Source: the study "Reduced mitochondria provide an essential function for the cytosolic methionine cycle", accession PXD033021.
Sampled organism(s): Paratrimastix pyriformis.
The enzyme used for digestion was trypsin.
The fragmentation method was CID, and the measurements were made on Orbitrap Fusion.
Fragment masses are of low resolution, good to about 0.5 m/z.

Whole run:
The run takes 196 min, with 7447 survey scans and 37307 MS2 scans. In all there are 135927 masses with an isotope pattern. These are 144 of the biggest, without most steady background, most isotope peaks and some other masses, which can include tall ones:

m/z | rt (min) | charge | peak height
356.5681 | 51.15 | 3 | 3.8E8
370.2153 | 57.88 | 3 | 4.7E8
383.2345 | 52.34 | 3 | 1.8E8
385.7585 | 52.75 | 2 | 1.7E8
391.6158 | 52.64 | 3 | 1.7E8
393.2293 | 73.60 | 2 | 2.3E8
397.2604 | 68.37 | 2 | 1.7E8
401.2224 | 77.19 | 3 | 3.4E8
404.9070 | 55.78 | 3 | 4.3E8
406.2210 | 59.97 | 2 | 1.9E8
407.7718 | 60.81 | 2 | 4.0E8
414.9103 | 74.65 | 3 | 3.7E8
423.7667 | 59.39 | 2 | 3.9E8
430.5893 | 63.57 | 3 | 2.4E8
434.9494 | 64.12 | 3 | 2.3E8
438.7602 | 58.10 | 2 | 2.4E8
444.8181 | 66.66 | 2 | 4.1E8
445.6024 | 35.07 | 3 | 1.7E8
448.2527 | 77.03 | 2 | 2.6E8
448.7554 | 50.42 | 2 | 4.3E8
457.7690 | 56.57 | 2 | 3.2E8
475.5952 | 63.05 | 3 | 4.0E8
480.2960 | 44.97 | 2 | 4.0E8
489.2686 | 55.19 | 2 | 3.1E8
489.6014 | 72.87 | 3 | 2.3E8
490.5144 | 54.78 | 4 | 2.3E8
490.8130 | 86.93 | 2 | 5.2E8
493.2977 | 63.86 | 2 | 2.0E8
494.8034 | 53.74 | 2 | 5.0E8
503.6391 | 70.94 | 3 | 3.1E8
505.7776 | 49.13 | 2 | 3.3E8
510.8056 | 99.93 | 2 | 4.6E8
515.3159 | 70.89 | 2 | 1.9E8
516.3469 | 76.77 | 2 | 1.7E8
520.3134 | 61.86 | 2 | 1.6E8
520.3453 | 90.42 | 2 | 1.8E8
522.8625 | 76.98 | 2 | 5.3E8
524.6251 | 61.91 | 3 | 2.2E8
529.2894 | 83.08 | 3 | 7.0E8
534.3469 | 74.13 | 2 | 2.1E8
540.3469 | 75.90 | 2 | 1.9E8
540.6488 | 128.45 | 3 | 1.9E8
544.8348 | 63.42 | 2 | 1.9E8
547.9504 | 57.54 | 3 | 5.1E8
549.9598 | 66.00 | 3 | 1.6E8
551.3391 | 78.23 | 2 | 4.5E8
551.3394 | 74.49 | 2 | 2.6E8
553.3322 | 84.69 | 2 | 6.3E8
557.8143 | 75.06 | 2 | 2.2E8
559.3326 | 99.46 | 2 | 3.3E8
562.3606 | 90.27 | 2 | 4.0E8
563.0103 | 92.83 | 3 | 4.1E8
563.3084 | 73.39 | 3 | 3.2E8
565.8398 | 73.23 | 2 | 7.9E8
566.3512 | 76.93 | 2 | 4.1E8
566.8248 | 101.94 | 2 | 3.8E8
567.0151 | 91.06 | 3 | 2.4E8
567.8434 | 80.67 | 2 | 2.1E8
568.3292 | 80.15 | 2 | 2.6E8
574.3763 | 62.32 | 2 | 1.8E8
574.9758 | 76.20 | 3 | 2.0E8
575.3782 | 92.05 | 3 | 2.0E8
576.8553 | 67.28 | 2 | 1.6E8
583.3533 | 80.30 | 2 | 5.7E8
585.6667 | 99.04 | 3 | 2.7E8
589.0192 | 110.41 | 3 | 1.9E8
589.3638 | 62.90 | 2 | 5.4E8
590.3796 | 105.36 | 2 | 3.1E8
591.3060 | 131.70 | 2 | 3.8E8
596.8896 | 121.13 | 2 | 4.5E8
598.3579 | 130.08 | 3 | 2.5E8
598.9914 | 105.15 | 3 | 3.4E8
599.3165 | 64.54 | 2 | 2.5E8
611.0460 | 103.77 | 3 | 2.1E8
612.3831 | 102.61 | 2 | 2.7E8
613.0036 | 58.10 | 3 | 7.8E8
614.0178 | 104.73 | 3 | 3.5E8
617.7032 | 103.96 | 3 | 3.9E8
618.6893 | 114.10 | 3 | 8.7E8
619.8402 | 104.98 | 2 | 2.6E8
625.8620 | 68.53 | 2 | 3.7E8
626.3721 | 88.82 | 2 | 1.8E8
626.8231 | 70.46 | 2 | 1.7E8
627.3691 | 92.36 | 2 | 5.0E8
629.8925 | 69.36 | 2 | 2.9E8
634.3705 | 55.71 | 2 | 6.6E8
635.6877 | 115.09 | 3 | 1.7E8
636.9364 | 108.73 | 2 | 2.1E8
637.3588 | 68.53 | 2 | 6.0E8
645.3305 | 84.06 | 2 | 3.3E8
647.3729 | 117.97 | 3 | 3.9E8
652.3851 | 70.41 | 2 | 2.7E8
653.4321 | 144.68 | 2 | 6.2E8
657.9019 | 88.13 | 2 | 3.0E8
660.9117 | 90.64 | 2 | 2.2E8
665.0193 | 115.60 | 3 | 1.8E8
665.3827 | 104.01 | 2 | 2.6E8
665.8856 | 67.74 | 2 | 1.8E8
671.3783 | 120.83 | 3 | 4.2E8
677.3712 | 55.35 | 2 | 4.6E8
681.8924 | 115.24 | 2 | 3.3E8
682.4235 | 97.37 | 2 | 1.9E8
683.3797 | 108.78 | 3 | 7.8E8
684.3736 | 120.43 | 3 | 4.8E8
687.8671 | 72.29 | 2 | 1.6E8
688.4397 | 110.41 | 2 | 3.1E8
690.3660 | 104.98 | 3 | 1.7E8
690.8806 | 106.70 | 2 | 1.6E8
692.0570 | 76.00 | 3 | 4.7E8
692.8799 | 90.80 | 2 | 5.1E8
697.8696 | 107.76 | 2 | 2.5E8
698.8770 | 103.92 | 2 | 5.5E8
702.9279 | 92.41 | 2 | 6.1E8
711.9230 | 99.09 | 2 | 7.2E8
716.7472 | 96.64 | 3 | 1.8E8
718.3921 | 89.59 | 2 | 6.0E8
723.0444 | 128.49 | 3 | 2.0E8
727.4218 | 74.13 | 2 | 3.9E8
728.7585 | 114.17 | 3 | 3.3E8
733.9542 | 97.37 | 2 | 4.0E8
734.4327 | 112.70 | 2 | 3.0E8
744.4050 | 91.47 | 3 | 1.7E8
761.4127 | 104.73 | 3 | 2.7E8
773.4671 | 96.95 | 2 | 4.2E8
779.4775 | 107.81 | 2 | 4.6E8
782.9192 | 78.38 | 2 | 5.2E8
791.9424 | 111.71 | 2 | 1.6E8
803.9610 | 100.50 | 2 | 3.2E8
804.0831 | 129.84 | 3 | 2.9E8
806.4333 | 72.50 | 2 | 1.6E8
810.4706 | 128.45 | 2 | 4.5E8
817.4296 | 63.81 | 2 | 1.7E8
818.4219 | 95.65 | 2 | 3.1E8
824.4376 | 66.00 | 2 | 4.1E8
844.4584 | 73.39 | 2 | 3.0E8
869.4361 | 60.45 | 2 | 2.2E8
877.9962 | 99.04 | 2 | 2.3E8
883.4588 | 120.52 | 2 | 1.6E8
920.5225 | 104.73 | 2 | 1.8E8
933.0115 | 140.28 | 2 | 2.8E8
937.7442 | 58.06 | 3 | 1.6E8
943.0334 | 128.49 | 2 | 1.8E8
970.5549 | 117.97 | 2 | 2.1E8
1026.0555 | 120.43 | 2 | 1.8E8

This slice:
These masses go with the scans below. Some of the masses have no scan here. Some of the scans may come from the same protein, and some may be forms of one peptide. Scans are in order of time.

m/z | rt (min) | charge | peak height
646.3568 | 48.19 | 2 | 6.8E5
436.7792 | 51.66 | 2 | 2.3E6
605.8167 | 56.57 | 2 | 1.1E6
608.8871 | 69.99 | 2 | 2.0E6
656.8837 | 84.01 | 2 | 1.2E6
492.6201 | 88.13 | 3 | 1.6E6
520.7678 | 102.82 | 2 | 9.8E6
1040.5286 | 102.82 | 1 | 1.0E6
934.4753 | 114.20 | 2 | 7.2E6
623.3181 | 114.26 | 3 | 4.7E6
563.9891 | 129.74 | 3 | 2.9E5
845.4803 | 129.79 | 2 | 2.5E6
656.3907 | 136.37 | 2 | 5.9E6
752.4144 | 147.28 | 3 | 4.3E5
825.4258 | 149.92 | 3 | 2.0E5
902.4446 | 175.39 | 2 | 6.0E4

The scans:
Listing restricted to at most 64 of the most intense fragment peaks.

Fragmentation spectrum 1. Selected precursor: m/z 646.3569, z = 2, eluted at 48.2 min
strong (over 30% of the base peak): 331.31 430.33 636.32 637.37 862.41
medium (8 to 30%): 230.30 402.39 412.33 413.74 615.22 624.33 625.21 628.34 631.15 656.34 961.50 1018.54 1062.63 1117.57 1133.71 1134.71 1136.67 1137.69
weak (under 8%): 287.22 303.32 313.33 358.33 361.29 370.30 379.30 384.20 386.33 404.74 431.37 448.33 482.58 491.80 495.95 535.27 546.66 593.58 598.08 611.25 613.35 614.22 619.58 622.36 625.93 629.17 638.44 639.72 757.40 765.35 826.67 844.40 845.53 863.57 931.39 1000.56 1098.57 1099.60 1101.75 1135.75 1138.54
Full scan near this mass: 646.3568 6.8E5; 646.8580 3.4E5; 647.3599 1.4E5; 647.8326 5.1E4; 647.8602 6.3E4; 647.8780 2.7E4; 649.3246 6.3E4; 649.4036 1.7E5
Fragment ions: 361.29 = y3 +SVR | 448.33 = y4 +S | 535.27 = y5 +S | 636.32 = y6 +T | 765.35 = y7 +E | 862.41 = y8 +P | 961.50 = y9 +V | 331.31 = b1 +(tmt)-T | 430.33 = b2 +V | 656.34 = b4 +PE | 757.40 = b5 +T | 931.39 = b7 +SS | 1018.54 = b8 +S | 1117.57 = b9 +V | 412.33 = b2-H2O | 1000.56 = b8-H2O | 1099.60 = b9-H2O | 303.32 = a1 | 402.39 = a2 | 628.34 = a4 | 637.37 = p-H2O^2 | 431.37 = b2 iso1 | 863.57 = y8 iso1
Assignment: (tmt)-TVPETSSSVR
Assignment confidence: firm
Source protein: Class I SAM-dependent methyltransferase (PAPYR_8574, A0ABQ8UD19)

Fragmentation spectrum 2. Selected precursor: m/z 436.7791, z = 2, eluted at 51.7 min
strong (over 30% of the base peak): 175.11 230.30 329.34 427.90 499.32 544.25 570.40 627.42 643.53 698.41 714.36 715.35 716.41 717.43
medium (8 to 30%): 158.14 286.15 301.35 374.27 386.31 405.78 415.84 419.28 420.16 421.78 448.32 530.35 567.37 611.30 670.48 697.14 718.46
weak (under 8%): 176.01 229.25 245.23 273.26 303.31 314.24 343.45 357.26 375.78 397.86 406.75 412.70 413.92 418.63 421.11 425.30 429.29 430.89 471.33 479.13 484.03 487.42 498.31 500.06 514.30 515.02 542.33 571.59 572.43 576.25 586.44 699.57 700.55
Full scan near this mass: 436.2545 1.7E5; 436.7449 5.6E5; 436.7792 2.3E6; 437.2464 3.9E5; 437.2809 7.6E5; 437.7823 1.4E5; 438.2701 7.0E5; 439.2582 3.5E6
Fragment ions: 175.11 = y1 +R | 303.31 = y3 +GA | 374.27 = y4 +A | 544.25 = y6 +GL | 329.34 = b1 +(tmt)-V | 386.31 = b2 +G | 499.32 = b3 +L | 570.40 = b4 +A | 627.42 = b5 +G | 698.41 = b6 +A | 158.14 = y1-NH3 | 286.15 = y3-NH3 | 357.26 = y4-NH3 | 301.35 = a1 | 471.33 = a3 | 670.48 = a6 | 427.90 = p-H2O^2 | 571.59 = b4 iso1 | 699.57 = b6 iso1
Assignment: (tmt)-VGLAGAR
Assignment confidence: good
Source protein: Nuclear pore complex protein Nup98-Nup96 (PAPYR_6845, A0ABQ8ULG2)

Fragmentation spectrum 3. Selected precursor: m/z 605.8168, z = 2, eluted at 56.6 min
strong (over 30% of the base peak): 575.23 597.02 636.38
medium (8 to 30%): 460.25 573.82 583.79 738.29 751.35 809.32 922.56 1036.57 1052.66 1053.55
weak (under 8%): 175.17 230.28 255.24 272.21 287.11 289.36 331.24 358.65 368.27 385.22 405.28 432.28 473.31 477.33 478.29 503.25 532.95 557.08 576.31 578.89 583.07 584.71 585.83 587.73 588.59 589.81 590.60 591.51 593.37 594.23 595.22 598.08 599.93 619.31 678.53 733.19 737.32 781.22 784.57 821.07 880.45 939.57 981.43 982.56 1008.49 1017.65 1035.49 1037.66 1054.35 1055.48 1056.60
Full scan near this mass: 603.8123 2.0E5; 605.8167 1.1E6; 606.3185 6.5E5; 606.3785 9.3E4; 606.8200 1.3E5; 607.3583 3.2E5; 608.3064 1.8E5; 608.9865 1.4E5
Fragment ions: 175.17 = y1 +R | 473.31 = y4 +ALN | 636.38 = y5 +Y | 751.35 = y6 +D | 880.45 = y7 +E | 331.24 = b1 +(tmt)-T | 460.25 = b2 +E | 575.23 = b3 +D | 738.29 = b4 +Y | 809.32 = b5 +A | 922.56 = b6 +L | 1036.57 = b7 +N | 272.21 = y2-NH3 | 619.31 = y5-NH3 | 597.02 = p-H2O^2 | 576.31 = b3 iso1 | 1037.66 = b7 iso1
Assignment: (tmt)-TEDYALNR
Assignment confidence: firm
Source protein: Nuclear pore complex protein Nup98-Nup96 (PAPYR_6845, A0ABQ8ULG2)

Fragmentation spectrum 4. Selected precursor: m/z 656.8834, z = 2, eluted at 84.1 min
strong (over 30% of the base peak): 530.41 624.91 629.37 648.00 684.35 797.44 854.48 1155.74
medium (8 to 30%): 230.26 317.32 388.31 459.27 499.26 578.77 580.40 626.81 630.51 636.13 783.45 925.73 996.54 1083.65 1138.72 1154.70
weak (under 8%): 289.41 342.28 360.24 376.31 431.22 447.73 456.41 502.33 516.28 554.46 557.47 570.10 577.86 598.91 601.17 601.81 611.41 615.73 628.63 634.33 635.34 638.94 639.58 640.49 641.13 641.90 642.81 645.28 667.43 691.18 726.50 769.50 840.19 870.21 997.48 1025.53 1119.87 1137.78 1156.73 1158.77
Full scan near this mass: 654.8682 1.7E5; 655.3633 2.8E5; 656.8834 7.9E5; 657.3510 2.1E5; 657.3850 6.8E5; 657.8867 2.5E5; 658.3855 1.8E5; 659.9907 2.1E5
Fragment ions: 516.28 = y4 | 684.35 = y6 +PA | 783.45 = y7 +V | 854.48 = y8 +A | 996.54 = y10 +AA | 317.32 = b1 +(tmt)-S | 388.31 = b2 +A | 459.27 = b3 +A | 530.41 = b4 +A | 629.37 = b5 +V | 726.50 = b6 +P | 797.44 = b7 +A | 1025.53 = b9 +PM | 1138.72 = b10 +L | 667.43 = y6-NH3 | 611.41 = b5-H2O | 360.24 = a2 | 431.22 = a3 | 502.33 = a4 | 769.50 = a7 | 499.26 = y4-NH3 or y10^2 | 648.00 = p-H2O^2 | 630.51 = b5 iso1 | 997.48 = y10 iso1
Assignment: (tmt)-SAAAVPAPMLR
Assignment confidence: firm
Source protein: Nuclear pore complex protein Nup98-Nup96 (PAPYR_6845, A0ABQ8ULG2)

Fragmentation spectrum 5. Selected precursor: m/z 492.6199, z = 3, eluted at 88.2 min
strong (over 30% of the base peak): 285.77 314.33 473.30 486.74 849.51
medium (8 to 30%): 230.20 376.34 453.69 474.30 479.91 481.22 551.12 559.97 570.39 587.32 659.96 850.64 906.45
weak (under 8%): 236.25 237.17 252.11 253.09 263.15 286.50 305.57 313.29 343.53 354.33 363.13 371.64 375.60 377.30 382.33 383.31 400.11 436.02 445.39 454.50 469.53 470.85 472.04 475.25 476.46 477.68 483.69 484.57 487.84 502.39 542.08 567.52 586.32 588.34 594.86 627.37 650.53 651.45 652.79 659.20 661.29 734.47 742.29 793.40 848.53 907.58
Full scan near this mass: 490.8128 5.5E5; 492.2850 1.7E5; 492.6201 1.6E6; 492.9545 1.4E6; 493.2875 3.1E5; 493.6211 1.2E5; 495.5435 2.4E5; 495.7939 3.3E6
Fragment ions: 376.34 = y1 +K(tmt) | 627.37 = y3 +HN | 314.33 = y3^2 | 371.64 = y4^2 +D | 445.39 = y5^2 +F | 567.52 = y7^2 +MI | 587.32 = b3 +(tmt)-IMI | 734.47 = b4 +F | 849.51 = b5 +D | 551.12 = b7^2 +HN | 473.30 = y2-NH3 | 570.39 = b3-NH3 | 486.74 = p-H2O^3 | 377.30 = y1 iso1 | 588.34 = b3 iso1 | 850.64 = b5 iso1
Assignment: (tmt)-IMIFDHNK(tmt)
Assignment confidence: firm
Source protein: O-Glycosyl hydrolase family 30 (PAPYR_7898, A0ABQ8UEG7)

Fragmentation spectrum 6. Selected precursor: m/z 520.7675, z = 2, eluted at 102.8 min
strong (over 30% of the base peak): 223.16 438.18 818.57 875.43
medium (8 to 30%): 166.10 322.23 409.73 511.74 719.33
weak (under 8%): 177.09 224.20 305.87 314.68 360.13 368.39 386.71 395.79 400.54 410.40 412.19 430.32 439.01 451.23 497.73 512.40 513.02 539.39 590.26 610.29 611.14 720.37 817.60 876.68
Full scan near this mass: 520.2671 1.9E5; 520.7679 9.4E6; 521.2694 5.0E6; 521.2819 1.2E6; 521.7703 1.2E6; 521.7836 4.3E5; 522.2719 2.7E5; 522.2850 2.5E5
Fragment ions: 166.10 = y1 +F | 223.16 = y2 +G | 322.23 = y3 +V | 611.14 = y5 +C(cam)E | 430.32 = b2 +(tmt)-TV | 590.26 = b3 +C(cam) | 719.33 = b4 +E | 818.57 = b5 +V | 875.43 = b6 +G | 511.74 = p-H2O^2 | 720.37 = b4 iso1
Assignment: (tmt)-TVC(cam)EVGF
Assignment confidence: firm
Source protein: Class I SAM-dependent methyltransferase (PAPYR_8574, A0ABQ8UD19)

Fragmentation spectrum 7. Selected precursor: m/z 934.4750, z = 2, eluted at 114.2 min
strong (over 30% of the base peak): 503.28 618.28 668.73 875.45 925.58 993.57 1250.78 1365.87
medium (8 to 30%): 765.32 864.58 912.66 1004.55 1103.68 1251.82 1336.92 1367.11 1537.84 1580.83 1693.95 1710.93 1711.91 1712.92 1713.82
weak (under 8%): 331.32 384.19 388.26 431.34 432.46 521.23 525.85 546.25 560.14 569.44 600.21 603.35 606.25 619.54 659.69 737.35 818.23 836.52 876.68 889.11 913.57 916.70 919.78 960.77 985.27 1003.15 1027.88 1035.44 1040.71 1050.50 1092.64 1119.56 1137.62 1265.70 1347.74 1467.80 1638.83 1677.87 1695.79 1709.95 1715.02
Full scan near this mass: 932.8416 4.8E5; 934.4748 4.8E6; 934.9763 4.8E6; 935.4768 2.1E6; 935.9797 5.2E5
Fragment ions: 603.35 = y5 | 875.45 = y8 +GSQ | 1004.55 = y9 +E | 1103.68 = y10 +V | 1250.78 = y11 +F | 1365.87 = y12 +D | 1537.84 = y14 +GD | 331.32 = b1 +(tmt)-T | 388.26 = b2 +G | 503.28 = b3 +D | 618.28 = b4 +D | 765.32 = b5 +F | 864.58 = b6 +V | 993.57 = b7 +E | 1050.50 = b8 +G | 1137.62 = b9 +S | 1265.70 = b10 +Q | 1336.92 = b11 +A | 1467.80 = b12 +M | 1580.83 = b13 +L | 1693.95 = b14 +L | 1347.74 = y12-H2O | 600.21 = b4-H2O | 1119.56 = b9-H2O | 737.35 = a5 | 836.52 = a6 | 925.58 = p-H2O^2 | 1251.82 = y11 iso1
Assignment: (tmt)-TGDDFVEGSQAMLLR
Assignment confidence: firm
Source protein: COP9 signalosome complex subunit 1 (PAPYR_805, A0ABQ8UYC8)

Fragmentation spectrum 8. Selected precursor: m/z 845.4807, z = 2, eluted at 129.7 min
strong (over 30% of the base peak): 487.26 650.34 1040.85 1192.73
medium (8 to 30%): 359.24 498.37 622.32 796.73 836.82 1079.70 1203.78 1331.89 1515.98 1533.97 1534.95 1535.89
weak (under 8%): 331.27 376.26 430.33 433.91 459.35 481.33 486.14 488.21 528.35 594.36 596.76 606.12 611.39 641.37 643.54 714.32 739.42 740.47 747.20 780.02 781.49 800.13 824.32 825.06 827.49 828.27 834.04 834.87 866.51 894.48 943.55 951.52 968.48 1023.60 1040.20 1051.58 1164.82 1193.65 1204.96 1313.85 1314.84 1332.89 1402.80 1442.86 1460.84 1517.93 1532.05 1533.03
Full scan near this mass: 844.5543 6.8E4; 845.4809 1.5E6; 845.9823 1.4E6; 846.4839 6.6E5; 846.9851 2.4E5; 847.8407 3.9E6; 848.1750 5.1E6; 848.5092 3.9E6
Fragment ions: 498.37 = y4 | 611.39 = y5 +L | 739.42 = y6 +Q | 796.73 = y7 +G | 943.55 = y8 +F | 1040.85 = y9 +P | 1203.78 = y10 +Y | 1331.89 = y11 +Q | 359.24 = b1 +(tmt)-E | 487.26 = b2 +Q | 650.34 = b3 +Y | 894.48 = b5 +PF | 951.52 = b6 +G | 1079.70 = b7 +Q | 1192.73 = b8 +L | 1402.80 = b10 +PI | 1515.98 = b11 +L | 481.33 = y4-NH3 | 1023.60 = y9-NH3 | 1314.84 = y11-NH3 | 331.27 = a1 | 459.35 = a2 | 622.32 = a3 | 866.51 = a5 | 1051.58 = a7 | 836.82 = p-H2O^2 | 488.21 = b2 iso1 | 1193.65 = b8 iso1 | 1204.96 = y10 iso1 | 1332.89 = y11 iso1
Assignment: (tmt)-EQYPFGQLPILR
Assignment confidence: firm
Source protein: Glutathione S-transferase 1 (PAPYR_2069, A0ABQ8UQQ1)

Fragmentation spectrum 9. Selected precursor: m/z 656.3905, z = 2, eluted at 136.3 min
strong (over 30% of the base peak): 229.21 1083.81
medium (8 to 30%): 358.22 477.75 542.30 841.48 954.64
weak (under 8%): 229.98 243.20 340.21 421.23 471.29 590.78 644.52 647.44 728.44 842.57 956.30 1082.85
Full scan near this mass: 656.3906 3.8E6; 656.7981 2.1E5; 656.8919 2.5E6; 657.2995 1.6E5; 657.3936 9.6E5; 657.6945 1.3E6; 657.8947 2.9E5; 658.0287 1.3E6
Fragment ions: 229.21 = y2 +PL | 358.22 = y3 +E | 471.29 = y4 +I | 542.30 = b3 +(tmt)-LAQ | 728.44 = b5 +EG | 841.48 = b6 +I | 954.64 = b7 +I | 1083.81 = b8 +E | 340.21 = y3-H2O | 842.57 = b6 iso1
Assignment: (tmt)-LAQEGIIEPL
Assignment confidence: firm
Source protein: Class I SAM-dependent methyltransferase (PAPYR_8574, A0ABQ8UD19)

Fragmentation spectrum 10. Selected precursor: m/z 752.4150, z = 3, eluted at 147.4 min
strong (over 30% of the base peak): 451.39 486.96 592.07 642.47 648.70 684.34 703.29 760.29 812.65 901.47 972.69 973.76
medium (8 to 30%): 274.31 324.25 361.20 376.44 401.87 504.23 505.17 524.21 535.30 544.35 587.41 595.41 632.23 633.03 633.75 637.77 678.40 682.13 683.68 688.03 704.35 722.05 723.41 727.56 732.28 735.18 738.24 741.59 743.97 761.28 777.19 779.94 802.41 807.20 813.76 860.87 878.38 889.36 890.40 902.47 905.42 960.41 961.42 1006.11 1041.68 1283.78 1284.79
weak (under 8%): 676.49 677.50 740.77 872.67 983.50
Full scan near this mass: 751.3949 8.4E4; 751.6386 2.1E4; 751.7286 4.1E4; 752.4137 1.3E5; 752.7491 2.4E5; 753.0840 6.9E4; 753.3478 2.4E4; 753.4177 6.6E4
Fragment ions: 504.23 = y4 | 632.23 = y5 +Q | 703.29 = y6 +A | 760.29 = y7 +G | 889.36 = y8 +E | 960.41 = y9 +A | 642.47 = y12^2 +PLL | 727.56 = y14^2 +VA | 878.38 = y17^2 +MAV | 802.41 = b6 | 901.47 = b7 +V | 451.39 = b7^2 | 972.69 = b8 +A | 486.96 = b8^2 | 592.07 = b10^2 +PL | 648.70 = b11^2 +L | 684.34 = b12^2 +A | 983.50 = b18-NH3^2 | 777.19 = b14^2 or y15^2 | 812.65 = b15^2 or y16^2 | 704.35 = y6 iso1 | 761.28 = y7 iso1 | 890.40 = y8 iso1 | 973.76 = b8 iso1
Assignment: (tmt)-TLGMAVVAPLLAEGAQDDVR
Assignment confidence: firm
Source protein: Nuclear pore complex protein Nup98-Nup96 (PAPYR_6845, A0ABQ8ULG2)

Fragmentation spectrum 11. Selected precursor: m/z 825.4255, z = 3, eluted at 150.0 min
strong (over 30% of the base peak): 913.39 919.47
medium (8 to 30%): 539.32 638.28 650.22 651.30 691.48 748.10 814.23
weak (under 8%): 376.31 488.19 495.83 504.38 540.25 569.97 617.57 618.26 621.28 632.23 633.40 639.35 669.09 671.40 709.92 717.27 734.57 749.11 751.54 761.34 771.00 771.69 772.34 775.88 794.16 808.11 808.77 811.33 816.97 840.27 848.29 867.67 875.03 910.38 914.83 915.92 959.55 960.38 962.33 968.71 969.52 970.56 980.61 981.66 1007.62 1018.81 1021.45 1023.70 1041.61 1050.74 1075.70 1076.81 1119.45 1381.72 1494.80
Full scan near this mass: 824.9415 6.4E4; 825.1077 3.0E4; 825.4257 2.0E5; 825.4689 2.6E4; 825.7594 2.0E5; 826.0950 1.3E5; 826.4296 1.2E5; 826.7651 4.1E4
Fragment ions: 376.31 = y1 +K(tmt) | 539.32 = y2 +Y | 638.28 = y3 +V | 751.54 = y4 +I | 980.61 = y6 +NN(deam) | 814.23 = y12^2 | 848.29 = b6 | 919.47 = b7 +A | 1119.45 = b9 +AE | 691.48 = b11^2 +DF | 748.10 = b12^2 +L | 1075.70 = y7-H2O | 959.55 = b16-H2O^2 | 540.25 = y2 iso1 | 639.35 = y3 iso1 | 981.66 = y6 iso1 | 1076.81 = y7-H2O iso1
Assignment: (tmt)-ADAMTEAAEDFLNN(deam)IVYK(tmt)
Assignment confidence: tentative
Alternative assignments: (tmt)-ADAMTEAAEDFLN(deam)NIVYK(tmt), tentative
Source protein: Glutathione S-transferase 1 (PAPYR_2069, A0ABQ8UQQ1)

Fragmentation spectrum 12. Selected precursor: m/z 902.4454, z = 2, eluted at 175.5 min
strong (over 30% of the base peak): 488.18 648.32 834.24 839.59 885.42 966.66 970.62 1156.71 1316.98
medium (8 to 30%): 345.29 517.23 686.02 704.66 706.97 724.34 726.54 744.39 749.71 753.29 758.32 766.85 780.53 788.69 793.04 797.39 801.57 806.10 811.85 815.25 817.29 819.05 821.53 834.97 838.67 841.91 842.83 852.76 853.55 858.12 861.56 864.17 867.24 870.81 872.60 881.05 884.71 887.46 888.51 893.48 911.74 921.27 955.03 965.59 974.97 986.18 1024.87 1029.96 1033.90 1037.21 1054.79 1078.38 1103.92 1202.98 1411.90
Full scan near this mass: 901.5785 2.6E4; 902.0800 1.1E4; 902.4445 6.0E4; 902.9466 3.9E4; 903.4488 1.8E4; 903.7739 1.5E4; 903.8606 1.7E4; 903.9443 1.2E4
Fragment ions: 488.18 = y4 | 648.32 = y5 +C(cam) | 834.24 = y6 +W | 965.59 = y7 +M | 1078.38 = y8 +I | 345.29 = b1 +(tmt)-D | 726.54 = b5 | 839.59 = b6 +I | 970.62 = b7 +M | 1156.71 = b8 +W | 1316.98 = b9 +C(cam) | 821.53 = b6-H2O | 893.48 = p-H2O^2
Assignment: (tmt)-DPIGNIMWC(cam)PMQL
Assignment confidence: firm
Source protein: Class I SAM-dependent methyltransferase (PAPYR_8574, A0ABQ8UD19)

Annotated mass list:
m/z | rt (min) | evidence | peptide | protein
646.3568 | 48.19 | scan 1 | (tmt)-TVPETSSSVR | Class I SAM-dependent methyltransferase (A0ABQ8UD19)
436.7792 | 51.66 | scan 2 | (tmt)-VGLAGAR | Nuclear pore complex protein Nup98-Nup96 (A0ABQ8ULG2)
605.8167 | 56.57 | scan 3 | (tmt)-TEDYALNR | Nuclear pore complex protein Nup98-Nup96 (A0ABQ8ULG2)
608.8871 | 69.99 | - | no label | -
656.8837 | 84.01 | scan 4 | (tmt)-SAAAVPAPMLR | Nuclear pore complex protein Nup98-Nup96 (A0ABQ8ULG2)
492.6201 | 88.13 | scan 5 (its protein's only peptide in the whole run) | (tmt)-IMIFDHNK(tmt) | O-Glycosyl hydrolase family 30 (A0ABQ8UEG7) (rests on one peptide)
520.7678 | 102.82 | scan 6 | (tmt)-TVC(cam)EVGF | Class I SAM-dependent methyltransferase (A0ABQ8UD19)
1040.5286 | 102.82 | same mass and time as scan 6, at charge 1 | (tmt)-TVC(cam)EVGF | Class I SAM-dependent methyltransferase (A0ABQ8UD19)
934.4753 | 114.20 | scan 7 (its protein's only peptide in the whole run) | (tmt)-TGDDFVEGSQAMLLR | COP9 signalosome complex subunit 1 (A0ABQ8UYC8) (rests on one peptide)
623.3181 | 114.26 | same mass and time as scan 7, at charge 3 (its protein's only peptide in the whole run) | (tmt)-TGDDFVEGSQAMLLR | COP9 signalosome complex subunit 1 (A0ABQ8UYC8) (rests on one peptide)
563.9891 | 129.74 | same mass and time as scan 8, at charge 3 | (tmt)-EQYPFGQLPILR | Glutathione S-transferase 1 (A0ABQ8UQQ1)
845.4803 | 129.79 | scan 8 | (tmt)-EQYPFGQLPILR | Glutathione S-transferase 1 (A0ABQ8UQQ1)
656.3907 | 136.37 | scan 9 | (tmt)-LAQEGIIEPL | Class I SAM-dependent methyltransferase (A0ABQ8UD19)
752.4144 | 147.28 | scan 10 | (tmt)-TLGMAVVAPLLAEGAQDDVR | Nuclear pore complex protein Nup98-Nup96 (A0ABQ8ULG2)
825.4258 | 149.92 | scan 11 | (tmt)-ADAMTEAAEDFLNN(deam)IVYK(tmt) (site uncertain) | Glutathione S-transferase 1 (A0ABQ8UQQ1)
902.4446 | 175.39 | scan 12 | (tmt)-DPIGNIMWC(cam)PMQL | Class I SAM-dependent methyltransferase (A0ABQ8UD19)

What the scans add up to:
- Scans 1, 6, 9 and 12: 4 peptides of Class I SAM-dependent methyltransferase (PAPYR_8574, A0ABQ8UD19). These scans cover residues 119-131, 145-151, 202-211 and 260-269 of its 295 residues.
- Scans 2, 3, 4 and 10: 4 peptides of Nuclear pore complex protein Nup98-Nup96 (PAPYR_6845, A0ABQ8ULG2). These scans cover residues 510-517, 1048-1058, 1791-1810 and 2486-2492 of its 2661 residues.
- Scans 8 and 11: 2 peptides of Glutathione S-transferase 1 (PAPYR_2069, A0ABQ8UQQ1). These scans cover residues 71-82 and 117-134 of its 228 residues.